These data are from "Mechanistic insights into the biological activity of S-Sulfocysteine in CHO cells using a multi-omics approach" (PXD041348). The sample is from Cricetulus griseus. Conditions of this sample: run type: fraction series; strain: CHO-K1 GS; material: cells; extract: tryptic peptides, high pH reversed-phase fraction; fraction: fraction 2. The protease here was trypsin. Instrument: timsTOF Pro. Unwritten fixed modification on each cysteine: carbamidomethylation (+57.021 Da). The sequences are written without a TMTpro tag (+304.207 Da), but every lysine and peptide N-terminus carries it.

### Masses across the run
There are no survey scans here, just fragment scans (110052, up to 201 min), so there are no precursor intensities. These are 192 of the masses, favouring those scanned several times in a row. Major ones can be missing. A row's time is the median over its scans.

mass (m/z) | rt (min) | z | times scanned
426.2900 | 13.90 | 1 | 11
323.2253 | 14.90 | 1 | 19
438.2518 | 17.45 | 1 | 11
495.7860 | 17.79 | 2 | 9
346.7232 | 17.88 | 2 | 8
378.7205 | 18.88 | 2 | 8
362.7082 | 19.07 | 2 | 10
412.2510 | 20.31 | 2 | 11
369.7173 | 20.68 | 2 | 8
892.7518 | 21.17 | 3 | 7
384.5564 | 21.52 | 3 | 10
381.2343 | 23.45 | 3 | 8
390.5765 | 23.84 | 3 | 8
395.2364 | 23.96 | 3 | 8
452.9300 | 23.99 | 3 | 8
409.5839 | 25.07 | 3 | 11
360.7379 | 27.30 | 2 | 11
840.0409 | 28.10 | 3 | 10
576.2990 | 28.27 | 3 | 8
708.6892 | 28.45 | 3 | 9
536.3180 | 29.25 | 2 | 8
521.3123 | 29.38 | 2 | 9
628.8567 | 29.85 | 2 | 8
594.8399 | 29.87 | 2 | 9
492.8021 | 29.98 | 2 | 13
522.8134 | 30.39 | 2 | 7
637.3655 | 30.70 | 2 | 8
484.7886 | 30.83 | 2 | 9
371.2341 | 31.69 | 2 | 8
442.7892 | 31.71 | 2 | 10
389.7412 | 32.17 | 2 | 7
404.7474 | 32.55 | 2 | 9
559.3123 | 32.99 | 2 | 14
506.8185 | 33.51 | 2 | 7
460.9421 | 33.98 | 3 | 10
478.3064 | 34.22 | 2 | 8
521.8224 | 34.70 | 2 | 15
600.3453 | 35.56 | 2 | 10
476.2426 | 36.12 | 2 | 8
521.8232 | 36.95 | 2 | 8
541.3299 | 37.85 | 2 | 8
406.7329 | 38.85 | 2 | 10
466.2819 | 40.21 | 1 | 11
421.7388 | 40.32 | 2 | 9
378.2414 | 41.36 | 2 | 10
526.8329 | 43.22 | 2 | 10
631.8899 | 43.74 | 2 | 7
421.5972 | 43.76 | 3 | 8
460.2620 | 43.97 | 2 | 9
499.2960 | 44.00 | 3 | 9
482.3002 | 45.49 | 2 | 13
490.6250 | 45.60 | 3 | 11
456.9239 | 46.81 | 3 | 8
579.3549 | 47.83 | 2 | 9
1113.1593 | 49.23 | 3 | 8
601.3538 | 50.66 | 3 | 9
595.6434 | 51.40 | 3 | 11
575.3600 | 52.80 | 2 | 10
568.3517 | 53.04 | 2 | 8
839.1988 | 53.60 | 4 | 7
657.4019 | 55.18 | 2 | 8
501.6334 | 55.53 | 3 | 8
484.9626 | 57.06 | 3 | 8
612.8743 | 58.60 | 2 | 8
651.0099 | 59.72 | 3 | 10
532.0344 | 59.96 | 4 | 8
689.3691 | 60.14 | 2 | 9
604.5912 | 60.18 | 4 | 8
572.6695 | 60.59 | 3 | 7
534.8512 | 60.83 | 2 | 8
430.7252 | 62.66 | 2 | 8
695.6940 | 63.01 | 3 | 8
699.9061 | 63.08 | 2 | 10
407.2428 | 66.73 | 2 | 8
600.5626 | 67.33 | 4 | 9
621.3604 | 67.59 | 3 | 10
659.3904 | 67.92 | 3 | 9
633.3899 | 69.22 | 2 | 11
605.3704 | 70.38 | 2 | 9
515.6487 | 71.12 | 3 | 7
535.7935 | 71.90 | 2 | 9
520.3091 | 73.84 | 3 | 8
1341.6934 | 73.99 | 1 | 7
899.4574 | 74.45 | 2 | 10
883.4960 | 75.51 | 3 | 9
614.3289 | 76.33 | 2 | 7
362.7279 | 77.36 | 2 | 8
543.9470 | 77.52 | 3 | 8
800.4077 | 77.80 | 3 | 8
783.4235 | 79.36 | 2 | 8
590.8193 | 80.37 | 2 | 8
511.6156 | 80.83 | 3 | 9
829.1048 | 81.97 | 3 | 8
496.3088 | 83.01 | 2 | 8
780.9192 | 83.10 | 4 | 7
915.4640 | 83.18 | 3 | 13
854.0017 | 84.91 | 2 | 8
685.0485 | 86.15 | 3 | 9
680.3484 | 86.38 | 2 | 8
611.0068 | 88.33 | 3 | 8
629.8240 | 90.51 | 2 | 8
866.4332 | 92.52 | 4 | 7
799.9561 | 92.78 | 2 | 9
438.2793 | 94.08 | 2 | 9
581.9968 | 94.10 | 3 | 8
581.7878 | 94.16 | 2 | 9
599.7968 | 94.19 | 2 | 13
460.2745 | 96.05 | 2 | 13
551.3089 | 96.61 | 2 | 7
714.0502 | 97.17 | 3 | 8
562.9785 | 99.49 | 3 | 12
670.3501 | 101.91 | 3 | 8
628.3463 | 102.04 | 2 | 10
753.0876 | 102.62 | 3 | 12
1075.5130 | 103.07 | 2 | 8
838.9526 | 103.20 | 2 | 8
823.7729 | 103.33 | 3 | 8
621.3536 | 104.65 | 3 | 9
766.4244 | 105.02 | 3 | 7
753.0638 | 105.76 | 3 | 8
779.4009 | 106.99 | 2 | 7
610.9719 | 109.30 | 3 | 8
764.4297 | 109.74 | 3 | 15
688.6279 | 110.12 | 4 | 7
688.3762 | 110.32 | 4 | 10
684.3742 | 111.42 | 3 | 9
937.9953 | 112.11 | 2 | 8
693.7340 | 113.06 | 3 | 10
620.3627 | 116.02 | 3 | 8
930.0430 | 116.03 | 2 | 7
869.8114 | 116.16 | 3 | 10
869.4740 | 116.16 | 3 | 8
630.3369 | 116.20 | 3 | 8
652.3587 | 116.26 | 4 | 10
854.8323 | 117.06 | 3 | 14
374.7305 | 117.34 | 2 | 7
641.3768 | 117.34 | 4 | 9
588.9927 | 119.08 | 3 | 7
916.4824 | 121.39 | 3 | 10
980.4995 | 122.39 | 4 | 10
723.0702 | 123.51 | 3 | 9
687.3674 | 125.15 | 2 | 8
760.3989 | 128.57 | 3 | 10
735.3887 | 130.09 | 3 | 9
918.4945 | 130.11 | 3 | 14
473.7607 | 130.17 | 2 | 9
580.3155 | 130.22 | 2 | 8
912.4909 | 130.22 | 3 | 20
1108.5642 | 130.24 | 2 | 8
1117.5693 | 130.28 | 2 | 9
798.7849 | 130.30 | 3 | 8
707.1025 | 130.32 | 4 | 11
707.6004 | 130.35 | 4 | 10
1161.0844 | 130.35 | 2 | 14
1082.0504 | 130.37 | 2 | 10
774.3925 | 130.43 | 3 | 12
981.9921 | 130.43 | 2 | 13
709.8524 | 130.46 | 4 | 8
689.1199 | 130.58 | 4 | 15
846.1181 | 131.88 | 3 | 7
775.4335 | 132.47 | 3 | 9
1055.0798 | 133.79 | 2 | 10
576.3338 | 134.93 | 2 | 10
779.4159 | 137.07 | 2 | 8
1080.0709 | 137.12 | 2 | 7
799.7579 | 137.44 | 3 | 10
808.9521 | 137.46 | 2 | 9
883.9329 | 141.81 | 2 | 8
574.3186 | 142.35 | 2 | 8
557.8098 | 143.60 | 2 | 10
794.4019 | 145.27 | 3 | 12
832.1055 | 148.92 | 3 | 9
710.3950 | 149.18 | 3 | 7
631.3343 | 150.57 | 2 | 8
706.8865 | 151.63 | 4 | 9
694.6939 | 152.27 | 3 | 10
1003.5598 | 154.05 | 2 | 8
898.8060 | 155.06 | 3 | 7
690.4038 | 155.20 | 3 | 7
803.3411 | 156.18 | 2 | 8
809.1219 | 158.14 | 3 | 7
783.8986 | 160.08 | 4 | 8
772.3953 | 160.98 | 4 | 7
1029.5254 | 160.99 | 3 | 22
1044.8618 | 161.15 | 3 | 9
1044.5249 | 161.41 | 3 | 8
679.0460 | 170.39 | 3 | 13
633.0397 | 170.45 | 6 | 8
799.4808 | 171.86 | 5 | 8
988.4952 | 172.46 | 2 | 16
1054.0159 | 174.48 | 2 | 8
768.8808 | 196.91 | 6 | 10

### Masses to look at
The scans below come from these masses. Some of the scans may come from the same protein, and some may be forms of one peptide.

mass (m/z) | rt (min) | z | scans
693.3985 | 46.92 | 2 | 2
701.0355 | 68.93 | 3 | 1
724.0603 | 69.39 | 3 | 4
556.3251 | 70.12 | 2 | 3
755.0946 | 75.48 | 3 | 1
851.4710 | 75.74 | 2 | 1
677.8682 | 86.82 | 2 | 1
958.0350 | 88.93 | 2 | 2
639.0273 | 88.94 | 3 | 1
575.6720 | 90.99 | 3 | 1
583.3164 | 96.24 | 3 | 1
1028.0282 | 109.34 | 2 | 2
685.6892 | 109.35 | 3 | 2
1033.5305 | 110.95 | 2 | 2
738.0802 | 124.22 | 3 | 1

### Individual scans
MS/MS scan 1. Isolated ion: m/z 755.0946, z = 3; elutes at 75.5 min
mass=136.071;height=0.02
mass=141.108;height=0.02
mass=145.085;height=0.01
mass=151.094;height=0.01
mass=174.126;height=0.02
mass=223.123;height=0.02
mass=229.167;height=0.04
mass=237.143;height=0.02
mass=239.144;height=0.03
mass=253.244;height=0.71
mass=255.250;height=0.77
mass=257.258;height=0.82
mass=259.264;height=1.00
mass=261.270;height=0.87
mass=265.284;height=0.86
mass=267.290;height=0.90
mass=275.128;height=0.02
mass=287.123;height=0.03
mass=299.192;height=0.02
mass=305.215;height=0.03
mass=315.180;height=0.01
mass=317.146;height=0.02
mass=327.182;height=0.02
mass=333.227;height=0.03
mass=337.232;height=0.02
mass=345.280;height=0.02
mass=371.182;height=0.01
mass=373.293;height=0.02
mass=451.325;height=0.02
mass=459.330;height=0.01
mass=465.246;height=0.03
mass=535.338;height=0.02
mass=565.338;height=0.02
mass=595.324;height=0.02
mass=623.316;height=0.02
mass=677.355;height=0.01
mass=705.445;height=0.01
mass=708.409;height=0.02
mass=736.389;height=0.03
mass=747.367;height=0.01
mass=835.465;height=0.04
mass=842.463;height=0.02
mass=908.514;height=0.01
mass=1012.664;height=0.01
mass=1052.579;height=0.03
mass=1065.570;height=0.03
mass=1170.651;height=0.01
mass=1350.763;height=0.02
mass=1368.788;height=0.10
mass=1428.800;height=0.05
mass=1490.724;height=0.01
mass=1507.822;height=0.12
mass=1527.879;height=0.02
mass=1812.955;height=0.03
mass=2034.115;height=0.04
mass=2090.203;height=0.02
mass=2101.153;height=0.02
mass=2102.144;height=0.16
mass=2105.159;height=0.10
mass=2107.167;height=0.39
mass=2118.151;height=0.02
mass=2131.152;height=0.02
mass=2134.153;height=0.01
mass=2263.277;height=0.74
Suggested sequence: CGTIVTEEGKEK
Probability: 90%
Annotation:
p+ 2263.277
y7+ 1428.800
b5+ 835.465
b4+ 736.389
b7+ 1065.570
b11+ 1812.955
b1+ 465.246
tag ion 305.215
a3+ 595.324
y8+ 1527.879
y1+ 451.325
b3+ 623.316
y4++ 535.338
b10++ 842.463
y3+ 1012.664

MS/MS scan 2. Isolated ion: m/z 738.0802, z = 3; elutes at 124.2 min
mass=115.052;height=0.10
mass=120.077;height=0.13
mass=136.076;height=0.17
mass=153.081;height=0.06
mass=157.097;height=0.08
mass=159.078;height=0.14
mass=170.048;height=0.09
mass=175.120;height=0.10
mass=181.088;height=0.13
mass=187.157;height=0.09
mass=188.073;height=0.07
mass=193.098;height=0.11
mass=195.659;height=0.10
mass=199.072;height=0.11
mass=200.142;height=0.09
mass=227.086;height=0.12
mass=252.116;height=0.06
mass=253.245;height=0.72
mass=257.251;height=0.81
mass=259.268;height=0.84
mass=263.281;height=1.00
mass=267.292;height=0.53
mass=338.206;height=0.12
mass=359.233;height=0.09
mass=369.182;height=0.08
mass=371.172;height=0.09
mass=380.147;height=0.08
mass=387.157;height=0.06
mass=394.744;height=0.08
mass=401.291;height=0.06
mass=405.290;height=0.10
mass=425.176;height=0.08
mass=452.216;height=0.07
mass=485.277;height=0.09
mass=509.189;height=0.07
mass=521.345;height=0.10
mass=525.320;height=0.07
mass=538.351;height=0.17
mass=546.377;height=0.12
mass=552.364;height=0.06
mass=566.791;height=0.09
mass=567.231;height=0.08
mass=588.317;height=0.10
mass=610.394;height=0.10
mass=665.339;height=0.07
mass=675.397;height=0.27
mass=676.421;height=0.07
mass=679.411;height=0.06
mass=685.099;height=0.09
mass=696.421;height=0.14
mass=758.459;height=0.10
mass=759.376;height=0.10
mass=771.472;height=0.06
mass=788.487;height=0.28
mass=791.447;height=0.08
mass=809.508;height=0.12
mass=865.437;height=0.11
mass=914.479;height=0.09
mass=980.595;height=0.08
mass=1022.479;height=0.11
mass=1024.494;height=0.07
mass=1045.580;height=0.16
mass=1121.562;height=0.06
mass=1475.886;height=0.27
Suggested sequence: IQELQEESAALSASK
Probability: 90%
Annotation:
b4+ 788.487
b3+ 675.397
y2+ 538.351
b6+ 1045.580
y4+ 696.421
y5+ 809.508
b4-NH3+ 771.472

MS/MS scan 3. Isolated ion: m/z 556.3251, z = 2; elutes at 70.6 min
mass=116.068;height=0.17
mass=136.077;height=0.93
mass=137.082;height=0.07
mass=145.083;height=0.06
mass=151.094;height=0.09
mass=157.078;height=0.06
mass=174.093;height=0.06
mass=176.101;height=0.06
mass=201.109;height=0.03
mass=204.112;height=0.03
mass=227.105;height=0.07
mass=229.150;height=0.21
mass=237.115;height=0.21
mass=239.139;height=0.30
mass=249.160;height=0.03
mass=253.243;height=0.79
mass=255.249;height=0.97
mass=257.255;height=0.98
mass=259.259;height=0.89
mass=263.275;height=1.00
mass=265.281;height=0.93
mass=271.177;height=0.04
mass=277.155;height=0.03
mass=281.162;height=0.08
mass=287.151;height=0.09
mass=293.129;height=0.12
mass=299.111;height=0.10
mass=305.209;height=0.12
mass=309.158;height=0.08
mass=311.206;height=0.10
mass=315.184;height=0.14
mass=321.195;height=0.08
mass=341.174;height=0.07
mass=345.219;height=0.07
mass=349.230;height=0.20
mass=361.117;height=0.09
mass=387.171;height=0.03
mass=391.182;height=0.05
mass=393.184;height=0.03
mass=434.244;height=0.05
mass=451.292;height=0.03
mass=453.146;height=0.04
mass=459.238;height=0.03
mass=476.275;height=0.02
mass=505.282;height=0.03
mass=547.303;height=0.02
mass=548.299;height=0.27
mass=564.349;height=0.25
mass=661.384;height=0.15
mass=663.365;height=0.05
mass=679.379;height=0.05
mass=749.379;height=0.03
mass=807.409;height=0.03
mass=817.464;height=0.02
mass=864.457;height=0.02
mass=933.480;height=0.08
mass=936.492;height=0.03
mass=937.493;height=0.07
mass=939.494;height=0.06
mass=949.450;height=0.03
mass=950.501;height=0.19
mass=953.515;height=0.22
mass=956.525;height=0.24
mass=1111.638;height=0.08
Suggested sequence: unassigned

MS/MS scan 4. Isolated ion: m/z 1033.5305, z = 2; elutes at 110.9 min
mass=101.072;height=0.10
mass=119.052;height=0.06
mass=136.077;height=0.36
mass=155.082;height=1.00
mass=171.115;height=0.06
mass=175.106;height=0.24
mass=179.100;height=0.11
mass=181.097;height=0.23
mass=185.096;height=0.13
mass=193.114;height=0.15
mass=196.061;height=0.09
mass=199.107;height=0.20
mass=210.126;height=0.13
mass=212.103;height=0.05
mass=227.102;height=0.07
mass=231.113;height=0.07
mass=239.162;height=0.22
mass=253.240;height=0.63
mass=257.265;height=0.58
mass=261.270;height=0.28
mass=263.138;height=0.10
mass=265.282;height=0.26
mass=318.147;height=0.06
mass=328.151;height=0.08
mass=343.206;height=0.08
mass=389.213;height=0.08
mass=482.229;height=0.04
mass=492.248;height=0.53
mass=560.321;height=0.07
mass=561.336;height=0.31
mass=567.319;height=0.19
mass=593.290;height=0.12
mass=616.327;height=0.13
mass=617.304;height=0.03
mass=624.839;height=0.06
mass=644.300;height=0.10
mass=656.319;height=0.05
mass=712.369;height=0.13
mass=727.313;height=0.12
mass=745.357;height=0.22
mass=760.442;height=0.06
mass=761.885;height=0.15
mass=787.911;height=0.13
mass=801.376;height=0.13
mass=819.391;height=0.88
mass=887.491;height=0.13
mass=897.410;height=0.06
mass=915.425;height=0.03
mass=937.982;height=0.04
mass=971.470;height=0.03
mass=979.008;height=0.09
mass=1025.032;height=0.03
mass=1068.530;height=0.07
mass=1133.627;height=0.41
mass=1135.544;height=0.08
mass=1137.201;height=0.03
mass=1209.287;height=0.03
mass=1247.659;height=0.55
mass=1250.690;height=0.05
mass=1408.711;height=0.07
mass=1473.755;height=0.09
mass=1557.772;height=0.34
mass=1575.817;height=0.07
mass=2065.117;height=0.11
Suggested sequence: QQPTQFVNPETPGYVG
Probability: 90%
Annotation:
y8+ 819.391
b8+ 1247.659
y5+ 492.248
b7+ 1133.627
imm. Y 136.077
b11-NH3+ 1557.772
b2+ 561.336
y2+ 175.106
b5+ 887.491
y8-H2O+ 801.376
y6+ 593.290
imm. Q 101.072
b10+ 1473.755
internal-PET 328.151
internal-PGY 318.147
y9-H2O+ 915.425
p-NH3++ 1025.032

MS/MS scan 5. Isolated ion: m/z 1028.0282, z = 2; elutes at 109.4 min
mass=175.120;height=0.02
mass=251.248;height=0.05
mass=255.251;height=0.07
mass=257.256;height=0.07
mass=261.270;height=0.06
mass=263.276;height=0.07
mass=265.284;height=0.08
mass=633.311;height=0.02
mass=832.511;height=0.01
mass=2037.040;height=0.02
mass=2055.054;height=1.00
Suggested sequence: LTVVDTPGYGDAINCR
Probability: 60%
Other contenders: something unlisted (confidence 40%)
Annotation:
p+ 2055.054
y1+ 175.120
y5+ 633.311
b5+ 832.511

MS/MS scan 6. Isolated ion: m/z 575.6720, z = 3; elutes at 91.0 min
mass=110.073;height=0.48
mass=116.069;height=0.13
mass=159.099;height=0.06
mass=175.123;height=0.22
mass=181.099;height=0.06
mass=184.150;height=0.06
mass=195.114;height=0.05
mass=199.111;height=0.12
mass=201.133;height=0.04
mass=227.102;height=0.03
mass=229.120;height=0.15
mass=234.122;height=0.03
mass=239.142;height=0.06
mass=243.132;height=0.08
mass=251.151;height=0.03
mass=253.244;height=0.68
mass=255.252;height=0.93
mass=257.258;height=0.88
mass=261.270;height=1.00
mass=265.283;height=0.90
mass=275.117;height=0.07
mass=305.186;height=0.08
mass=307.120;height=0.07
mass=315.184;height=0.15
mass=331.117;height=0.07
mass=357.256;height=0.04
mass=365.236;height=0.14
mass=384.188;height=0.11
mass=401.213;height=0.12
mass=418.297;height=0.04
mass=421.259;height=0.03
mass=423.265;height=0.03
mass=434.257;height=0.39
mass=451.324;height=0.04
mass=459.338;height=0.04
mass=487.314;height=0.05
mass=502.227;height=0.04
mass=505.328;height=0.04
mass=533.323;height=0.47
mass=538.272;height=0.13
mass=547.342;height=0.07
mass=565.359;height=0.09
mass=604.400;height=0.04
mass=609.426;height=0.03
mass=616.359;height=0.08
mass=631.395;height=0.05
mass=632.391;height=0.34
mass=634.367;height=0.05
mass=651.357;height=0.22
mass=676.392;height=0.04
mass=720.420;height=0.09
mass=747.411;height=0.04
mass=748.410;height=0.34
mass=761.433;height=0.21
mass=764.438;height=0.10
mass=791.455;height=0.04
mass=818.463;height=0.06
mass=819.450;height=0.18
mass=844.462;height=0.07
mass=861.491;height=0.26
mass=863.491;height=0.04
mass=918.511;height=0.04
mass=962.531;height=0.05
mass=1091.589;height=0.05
Suggested sequence: LESNAVIENK
Probability: 90%
Annotation:
b4+ 748.410
b5+ 819.450
y2+ 565.359
a4+ 720.420
b3-H2O+ 616.359
b2+ 547.342
b3+ 634.367
y1+ 451.324
b1+ 418.297
a5+ 791.455
b6+ 918.511
y3-H2O+ 676.392
Likely also present: EVVETPLLHPER [z=3] - y3+ 401.213, b2+ 533.323, y4+ 538.272, b3+ 632.391, y5+ 651.357, b4+ 761.433, y6+ 764.438, y7+ 861.491, y8+ 962.531

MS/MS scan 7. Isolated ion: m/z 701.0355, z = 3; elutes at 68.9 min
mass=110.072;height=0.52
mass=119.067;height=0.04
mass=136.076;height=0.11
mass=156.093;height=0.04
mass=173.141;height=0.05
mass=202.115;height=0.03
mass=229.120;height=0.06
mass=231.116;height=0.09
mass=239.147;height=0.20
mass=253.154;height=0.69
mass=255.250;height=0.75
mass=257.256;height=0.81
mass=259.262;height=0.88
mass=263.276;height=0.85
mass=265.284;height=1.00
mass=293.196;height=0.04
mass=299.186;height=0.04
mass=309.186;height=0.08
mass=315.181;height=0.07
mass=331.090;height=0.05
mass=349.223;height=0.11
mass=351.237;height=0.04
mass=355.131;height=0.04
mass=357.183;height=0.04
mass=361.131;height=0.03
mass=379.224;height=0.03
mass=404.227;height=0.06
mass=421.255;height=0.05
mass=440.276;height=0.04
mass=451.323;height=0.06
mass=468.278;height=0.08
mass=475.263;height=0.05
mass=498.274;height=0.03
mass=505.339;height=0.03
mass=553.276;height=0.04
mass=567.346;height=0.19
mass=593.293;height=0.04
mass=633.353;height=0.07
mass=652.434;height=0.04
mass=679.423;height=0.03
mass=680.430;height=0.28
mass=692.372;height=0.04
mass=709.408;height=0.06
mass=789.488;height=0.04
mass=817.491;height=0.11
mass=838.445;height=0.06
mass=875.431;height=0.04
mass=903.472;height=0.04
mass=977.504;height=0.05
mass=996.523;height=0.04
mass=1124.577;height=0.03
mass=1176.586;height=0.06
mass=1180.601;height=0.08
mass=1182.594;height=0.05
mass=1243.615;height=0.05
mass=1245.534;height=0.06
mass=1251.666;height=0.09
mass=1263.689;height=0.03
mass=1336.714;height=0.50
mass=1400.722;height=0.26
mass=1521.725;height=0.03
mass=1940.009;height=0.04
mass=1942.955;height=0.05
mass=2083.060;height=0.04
Suggested sequence: YVLHCQGTEEEK
Probability: 99%
Annotation:
imm. H 110.072
b3+ 680.430
b2+ 567.346
b4+ 817.491
imm. Y 136.076
b1+ 468.278
y3+ 709.408
y1+ 451.323
y4+ 838.445
b5+ 977.504
y3-NH3+ 692.372
y6+ 996.523
a1+ 440.276
a3+ 652.434
b10+ 1521.725
y7+ 1124.577

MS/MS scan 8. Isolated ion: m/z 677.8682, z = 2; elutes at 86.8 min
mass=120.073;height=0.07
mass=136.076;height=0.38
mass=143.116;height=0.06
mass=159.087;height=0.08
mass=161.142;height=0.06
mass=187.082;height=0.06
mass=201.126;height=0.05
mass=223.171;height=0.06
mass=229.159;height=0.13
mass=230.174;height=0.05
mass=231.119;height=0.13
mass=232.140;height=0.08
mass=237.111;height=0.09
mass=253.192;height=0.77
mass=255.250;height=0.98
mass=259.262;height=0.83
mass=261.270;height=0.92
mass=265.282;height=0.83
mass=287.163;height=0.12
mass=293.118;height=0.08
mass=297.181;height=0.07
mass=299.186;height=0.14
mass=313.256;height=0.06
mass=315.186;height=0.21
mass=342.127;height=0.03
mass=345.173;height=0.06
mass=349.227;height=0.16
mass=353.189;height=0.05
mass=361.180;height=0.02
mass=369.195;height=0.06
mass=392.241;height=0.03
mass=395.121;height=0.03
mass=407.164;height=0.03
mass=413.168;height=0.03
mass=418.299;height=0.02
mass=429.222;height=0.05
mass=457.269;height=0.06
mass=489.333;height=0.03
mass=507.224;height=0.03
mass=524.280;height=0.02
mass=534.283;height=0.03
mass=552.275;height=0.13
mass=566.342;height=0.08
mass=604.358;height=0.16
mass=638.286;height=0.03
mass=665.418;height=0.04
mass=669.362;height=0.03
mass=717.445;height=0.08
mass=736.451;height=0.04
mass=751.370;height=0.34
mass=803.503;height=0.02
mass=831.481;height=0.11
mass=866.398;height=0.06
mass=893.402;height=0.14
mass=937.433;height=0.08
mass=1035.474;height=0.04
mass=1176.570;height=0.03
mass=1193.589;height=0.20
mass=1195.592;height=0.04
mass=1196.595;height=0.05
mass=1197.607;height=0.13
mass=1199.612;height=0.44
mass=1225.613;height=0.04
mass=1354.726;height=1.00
Suggested sequence: LADINYEGR
Probability: 90%
Annotation:
p+ 1354.726
imm. Y 136.076
y6+ 751.370
b3+ 604.358
b5+ 831.481
b4+ 717.445
y8+ 937.433
y2+ 232.140
y7+ 866.398
y5+ 638.286
b2+ 489.333
p-NH3++ 669.362
y4-NH3+ 507.224
y3+ 361.180
b1+ 418.299

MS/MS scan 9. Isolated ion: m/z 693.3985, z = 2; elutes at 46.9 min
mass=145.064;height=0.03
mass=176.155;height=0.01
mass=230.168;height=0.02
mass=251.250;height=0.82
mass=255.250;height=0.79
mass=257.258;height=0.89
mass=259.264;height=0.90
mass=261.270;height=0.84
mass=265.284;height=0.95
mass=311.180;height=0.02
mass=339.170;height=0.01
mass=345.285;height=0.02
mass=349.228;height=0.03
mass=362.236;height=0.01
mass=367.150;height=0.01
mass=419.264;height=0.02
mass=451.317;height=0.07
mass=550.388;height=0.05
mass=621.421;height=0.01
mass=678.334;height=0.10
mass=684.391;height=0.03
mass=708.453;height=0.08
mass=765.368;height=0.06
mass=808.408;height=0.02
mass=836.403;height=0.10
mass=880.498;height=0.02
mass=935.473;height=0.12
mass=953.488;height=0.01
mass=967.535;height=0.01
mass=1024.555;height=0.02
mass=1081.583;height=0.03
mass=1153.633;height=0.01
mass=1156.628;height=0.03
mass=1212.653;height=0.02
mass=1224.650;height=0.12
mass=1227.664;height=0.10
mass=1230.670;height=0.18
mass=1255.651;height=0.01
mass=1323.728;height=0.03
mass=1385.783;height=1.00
Suggested sequence: GGSGDSAVK
Probability: 90%
Annotation:
p+ 1385.783
b8+ 935.473
b5+ 678.334
b7+ 836.403
y4+ 708.453
y1+ 451.317
b6+ 765.368
y2+ 550.388
p-H2O++ 684.391
y8+ 1024.555
y6+ 880.498
a7+ 808.408
y3+ 621.421
y7+ 967.535
b1+ 362.236

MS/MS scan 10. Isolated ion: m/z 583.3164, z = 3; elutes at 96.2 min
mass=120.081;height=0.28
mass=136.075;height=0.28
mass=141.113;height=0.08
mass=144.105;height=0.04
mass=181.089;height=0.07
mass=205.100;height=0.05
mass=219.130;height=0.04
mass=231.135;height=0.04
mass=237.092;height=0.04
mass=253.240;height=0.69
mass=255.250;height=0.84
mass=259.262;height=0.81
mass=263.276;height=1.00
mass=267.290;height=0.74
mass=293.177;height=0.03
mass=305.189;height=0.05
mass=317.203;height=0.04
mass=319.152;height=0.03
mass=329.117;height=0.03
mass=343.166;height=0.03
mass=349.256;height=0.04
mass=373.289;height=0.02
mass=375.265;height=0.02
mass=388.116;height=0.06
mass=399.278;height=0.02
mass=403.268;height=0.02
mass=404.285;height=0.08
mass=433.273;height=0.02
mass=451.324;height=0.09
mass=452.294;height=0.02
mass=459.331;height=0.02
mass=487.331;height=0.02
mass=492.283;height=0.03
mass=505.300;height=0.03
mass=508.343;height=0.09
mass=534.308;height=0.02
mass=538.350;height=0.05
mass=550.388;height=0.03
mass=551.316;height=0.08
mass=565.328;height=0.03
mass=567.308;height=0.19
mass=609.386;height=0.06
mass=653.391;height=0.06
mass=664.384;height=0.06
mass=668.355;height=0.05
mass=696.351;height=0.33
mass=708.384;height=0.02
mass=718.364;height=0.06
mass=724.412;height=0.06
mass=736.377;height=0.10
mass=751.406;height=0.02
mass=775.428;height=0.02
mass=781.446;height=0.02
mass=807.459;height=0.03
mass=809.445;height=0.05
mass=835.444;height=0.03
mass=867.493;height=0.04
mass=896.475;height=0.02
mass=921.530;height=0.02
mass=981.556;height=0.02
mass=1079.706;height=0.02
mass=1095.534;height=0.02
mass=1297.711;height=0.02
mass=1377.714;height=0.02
Suggested sequence: FDEISQDTGK
Probability: 99%
Annotation:
b3+ 696.351
imm. F 120.081
b2+ 567.308
y1+ 451.324
y2+ 508.343
y4+ 724.412
y3+ 609.386
a3+ 668.355
b4+ 809.445
y5-NH3+ 835.444
b5+ 896.475
a4+ 781.446

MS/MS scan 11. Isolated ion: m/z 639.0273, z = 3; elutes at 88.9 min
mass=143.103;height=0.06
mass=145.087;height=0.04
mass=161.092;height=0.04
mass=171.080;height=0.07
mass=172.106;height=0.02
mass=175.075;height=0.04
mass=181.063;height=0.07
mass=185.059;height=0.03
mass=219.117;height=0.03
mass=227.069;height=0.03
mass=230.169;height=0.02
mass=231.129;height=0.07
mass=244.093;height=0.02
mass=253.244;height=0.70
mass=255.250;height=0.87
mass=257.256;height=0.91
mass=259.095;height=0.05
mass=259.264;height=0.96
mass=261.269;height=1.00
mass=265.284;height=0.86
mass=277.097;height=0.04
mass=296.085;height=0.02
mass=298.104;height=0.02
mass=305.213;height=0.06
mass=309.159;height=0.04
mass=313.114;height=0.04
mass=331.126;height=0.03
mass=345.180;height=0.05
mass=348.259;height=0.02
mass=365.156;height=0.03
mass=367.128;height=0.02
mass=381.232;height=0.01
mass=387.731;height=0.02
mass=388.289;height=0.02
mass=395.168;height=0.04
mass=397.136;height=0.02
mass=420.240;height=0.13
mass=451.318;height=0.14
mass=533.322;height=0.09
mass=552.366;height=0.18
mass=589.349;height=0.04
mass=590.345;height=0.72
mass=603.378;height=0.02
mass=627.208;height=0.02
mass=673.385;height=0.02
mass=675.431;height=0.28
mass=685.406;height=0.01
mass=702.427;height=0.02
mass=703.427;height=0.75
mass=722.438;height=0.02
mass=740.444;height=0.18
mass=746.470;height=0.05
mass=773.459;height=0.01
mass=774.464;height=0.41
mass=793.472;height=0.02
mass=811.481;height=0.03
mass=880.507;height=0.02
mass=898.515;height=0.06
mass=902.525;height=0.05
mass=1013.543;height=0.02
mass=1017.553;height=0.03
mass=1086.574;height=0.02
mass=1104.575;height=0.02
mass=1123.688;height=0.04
Suggested sequence: DLGLAQDSATSTK
Probability: 99%
Annotation:
b4+ 703.427
b3+ 590.345
b5+ 774.464
a4+ 675.431
y4+ 740.444
y2+ 552.366
y1+ 451.318
b1+ 420.240
b2+ 533.322
y6+ 898.515
tag ion 305.213
b6+ 902.525
a5+ 746.470
internal-QDS-H2O 313.114
internal-QDS 331.126
y5+ 811.481
b7+ 1017.553
y7+ 1013.543
y4-H2O+ 722.438
y6-H2O+ 880.507
b8+ 1104.575
y5-H2O+ 793.472
b8-H2O+ 1086.574

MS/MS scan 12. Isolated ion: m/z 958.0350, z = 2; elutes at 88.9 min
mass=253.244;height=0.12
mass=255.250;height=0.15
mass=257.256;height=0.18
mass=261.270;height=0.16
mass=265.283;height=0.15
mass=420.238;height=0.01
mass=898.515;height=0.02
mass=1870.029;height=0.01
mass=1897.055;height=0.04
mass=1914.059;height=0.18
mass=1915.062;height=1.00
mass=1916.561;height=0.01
Suggested sequence: DLGLAQDSATSTK
Probability: 60%
Other contenders: something unlisted (confidence 40%)
Annotation:
p+ 1915.062
y6+ 898.515
b1+ 420.238

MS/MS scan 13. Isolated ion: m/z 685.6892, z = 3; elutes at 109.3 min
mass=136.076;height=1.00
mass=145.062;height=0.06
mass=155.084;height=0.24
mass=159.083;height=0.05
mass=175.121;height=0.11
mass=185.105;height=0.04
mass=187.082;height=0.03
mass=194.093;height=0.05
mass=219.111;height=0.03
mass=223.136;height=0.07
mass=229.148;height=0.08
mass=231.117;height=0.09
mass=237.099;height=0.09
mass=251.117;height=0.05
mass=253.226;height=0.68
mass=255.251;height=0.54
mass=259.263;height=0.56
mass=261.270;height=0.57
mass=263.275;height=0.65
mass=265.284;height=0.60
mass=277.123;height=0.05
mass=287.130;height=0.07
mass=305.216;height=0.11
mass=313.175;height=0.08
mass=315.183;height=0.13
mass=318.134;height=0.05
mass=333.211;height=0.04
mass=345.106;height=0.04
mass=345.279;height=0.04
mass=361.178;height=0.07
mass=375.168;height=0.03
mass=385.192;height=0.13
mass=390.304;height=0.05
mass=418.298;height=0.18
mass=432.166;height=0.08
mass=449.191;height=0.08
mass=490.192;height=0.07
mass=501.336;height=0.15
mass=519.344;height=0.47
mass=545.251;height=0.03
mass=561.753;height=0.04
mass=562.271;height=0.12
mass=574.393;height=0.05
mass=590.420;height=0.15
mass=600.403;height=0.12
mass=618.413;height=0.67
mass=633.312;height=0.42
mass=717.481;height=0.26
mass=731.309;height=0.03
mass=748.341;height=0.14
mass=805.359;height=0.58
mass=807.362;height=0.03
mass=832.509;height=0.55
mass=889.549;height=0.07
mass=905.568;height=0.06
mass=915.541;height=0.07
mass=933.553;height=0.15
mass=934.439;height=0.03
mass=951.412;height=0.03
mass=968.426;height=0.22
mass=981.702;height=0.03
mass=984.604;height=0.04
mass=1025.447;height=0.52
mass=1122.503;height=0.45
Suggested sequence: LTVVDTPGYGDAINCR
Probability: 99%
Annotation:
imm. Y 136.076
b3+ 618.413
y7+ 805.359
b5+ 832.509
y9+ 1025.447
b2+ 519.344
y10+ 1122.503
y5+ 633.312
b4+ 717.481
y8+ 968.426
b1+ 418.298
b6+ 933.553
a3+ 590.420
b2-H2O+ 501.336
y6+ 748.341
y4+ 562.271
b3-H2O+ 600.403
tag ion 305.216
y1+ 175.121
y3+ 449.191
y3-NH3+ 432.166
b6-H2O+ 915.541
internal-PGYGD 490.192
a1+ 390.304
y10++ 561.753
y6-NH3+ 731.309
y4-NH3+ 545.251
internal-PGYG 375.168

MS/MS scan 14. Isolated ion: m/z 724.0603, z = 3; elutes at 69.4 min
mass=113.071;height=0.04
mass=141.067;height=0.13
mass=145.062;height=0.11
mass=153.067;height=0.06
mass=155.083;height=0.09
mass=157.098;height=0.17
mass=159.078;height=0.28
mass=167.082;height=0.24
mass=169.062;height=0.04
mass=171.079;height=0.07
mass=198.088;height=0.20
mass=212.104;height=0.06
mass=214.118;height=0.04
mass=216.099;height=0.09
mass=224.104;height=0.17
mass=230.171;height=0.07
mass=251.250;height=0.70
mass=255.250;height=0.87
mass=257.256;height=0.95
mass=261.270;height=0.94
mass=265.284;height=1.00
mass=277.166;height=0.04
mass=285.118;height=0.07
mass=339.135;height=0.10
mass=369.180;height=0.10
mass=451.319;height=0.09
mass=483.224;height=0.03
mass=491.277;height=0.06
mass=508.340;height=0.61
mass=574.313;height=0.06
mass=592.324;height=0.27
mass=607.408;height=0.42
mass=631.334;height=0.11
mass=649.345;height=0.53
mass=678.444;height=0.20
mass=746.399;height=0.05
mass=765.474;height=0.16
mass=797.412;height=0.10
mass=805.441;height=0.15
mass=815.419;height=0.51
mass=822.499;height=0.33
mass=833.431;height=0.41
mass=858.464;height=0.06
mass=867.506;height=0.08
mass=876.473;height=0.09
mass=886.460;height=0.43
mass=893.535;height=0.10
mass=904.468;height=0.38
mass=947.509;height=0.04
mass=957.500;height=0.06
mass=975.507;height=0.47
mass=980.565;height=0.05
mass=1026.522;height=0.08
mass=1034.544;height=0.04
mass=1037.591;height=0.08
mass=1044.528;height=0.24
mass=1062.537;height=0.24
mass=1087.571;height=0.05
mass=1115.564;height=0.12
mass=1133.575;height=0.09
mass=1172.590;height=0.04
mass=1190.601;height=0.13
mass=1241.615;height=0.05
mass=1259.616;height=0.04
Suggested sequence: EGTGPSAASAGSAGSAVGK
Probability: 99%
Annotation:
y2+ 508.340
b4+ 649.345
b6-H2O+ 815.419
b8+ 975.507
b7-H2O+ 886.460
y3+ 607.408
b6+ 833.431
b7+ 904.468
y6+ 822.499
internal-GT 159.078
b3+ 592.324
b9+ 1062.537
b9-H2O+ 1044.528
internal-GTG-H2O 198.088
y4+ 678.444
internal-VG 157.098
y5+ 765.474
a6+ 805.441
internal-GT-H2O 141.067
b11+ 1190.601
b10-H2O+ 1115.564
internal-GS 145.062
b4-H2O+ 631.334
y7+ 893.535
y1+ 451.319
a7+ 876.473
internal-GP 155.083
b10+ 1133.575
internal-GTG 216.099
y9+ 1037.591
b8-H2O+ 957.500
b3-H2O+ 574.313
b2+ 491.277
y8+ 980.565
b5+ 746.399
a9+ 1034.544
b12-H2O+ 1259.616
b11-H2O+ 1172.590
a8+ 947.509

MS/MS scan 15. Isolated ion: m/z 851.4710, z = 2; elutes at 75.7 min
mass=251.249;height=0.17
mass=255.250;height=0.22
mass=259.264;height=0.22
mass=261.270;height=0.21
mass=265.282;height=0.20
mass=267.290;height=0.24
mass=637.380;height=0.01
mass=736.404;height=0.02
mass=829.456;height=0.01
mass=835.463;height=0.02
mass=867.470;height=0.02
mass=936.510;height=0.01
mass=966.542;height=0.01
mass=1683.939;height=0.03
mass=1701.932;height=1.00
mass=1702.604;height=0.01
Against scan 1, this peptide measures about 561.33 Da lighter. Shared peaks include that scan's b5+. Moved by the same mass: scan 1's y7+ to 867.470 (y5+ here), y8+ to 966.542 (y6+ here).
Suggested sequence: CGTIVTEEGK
Probability: 90%
Annotation:
p+ 1701.932
b5+ 835.463
y5+ 867.470
y6+ 966.542
y3+ 637.380
b6+ 936.510

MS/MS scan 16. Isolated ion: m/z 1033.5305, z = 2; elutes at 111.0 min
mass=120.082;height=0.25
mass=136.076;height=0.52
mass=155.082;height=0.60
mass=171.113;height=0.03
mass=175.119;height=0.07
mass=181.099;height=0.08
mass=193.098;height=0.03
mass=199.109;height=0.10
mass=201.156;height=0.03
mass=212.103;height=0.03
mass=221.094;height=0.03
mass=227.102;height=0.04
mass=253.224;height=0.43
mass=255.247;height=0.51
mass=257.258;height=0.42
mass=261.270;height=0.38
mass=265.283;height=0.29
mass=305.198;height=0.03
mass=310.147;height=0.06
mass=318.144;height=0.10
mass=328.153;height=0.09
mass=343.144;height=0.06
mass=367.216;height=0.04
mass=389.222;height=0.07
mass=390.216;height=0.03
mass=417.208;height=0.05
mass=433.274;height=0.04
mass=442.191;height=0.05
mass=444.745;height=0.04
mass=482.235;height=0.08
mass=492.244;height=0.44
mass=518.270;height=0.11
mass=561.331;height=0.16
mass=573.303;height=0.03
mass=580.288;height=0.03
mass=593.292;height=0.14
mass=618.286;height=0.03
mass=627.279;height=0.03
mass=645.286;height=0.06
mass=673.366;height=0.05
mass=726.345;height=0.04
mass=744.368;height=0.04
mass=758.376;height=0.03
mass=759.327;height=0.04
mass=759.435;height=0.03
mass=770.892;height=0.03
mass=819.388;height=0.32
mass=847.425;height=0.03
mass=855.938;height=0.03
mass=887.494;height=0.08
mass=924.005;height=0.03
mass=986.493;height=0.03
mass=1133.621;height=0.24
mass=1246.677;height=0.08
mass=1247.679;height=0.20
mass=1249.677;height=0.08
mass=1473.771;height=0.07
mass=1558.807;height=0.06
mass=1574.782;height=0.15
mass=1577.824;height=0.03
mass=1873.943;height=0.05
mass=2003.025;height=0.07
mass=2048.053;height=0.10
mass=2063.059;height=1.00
Same precursor as scan 4 and at about the same time. Recurring here: that scan's b2+, b5+, b7+, b8+, b10+, y5+, y6+ and y8+.
Suggested sequence: QQPTQFVNPETPGYVG
Probability: 99%
Annotation:
imm. Y 136.076
y5+ 492.244
y8+ 819.388
imm. F 120.082
b7+ 1133.621
b8+ 1247.679
b2+ 561.331
b11+ 1574.782
y6+ 593.292
internal-PGY 318.144
internal-PET 328.153
b5+ 887.494
b10+ 1473.771
internal-PETPGY 645.286
internal-NPET 442.191
b14-H2O+ 1873.943
b1+ 433.274
internal-PTQFV 573.303
b4+ 759.435

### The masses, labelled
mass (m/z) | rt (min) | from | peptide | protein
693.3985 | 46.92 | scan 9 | GGSGDSAVK | Eif3h
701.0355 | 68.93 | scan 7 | YVLHCQGTEEEK | Etf1
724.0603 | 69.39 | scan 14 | EGTGPSAASAGSAGSAVGK | Eif3h
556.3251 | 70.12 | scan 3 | unlabelled | -
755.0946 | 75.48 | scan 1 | CGTIVTEEGKEK | Etf1
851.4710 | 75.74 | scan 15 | CGTIVTEEGK | Etf1
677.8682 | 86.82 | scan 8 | LADINYEGR | Neuronal acetylcholine receptor subunit alpha-10 (A0A061IG84)
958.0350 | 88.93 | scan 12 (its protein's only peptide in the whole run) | DLGLAQDSATSTK (uncertain) | Hibadh, if the peptide is right (rests on one peptide)
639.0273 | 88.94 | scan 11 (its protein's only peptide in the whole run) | DLGLAQDSATSTK | Hibadh (rests on one peptide)
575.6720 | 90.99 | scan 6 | LESNAVIENK | Ccdc170
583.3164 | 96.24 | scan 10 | FDEISQDTGK | Etf1
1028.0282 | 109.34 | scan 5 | LTVVDTPGYGDAINCR (uncertain) | Septin2, if the peptide is right
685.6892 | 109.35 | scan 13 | LTVVDTPGYGDAINCR | Septin2
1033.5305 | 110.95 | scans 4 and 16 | QQPTQFVNPETPGYVG | Septin2
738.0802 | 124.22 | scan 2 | IQELQEESAALSASK | Ccdc170

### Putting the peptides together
- Scans 1, 7, 10 and 15: 4 peptides of Eukaryotic peptide chain release factor subunit 1 (Etf1, A0A9J7FC62). These scans cover residues 97-108, 291-300 and 331-342 of its 437 residues.
- Scans 2 and 6: 2 peptides of Coiled-coil domain containing 170 (Ccdc170, A0A8C2MPS2). These scans cover residues 108-122 and 474-483 of its 718 residues.
- Scans 4, 13 and 16: 2 peptides of Septin (Septin2, A0A8C2LWT2). These scans cover residues 4-19 and 97-112 of its 361 residues. Scan 5 may belong here too.
- Scans 9 and 14: 2 peptides of Eukaryotic translation initiation factor 3 subunit H (Eif3h, A0A9J7GKU3). These scans cover residues 6-24 and 29-37 of its 352 residues.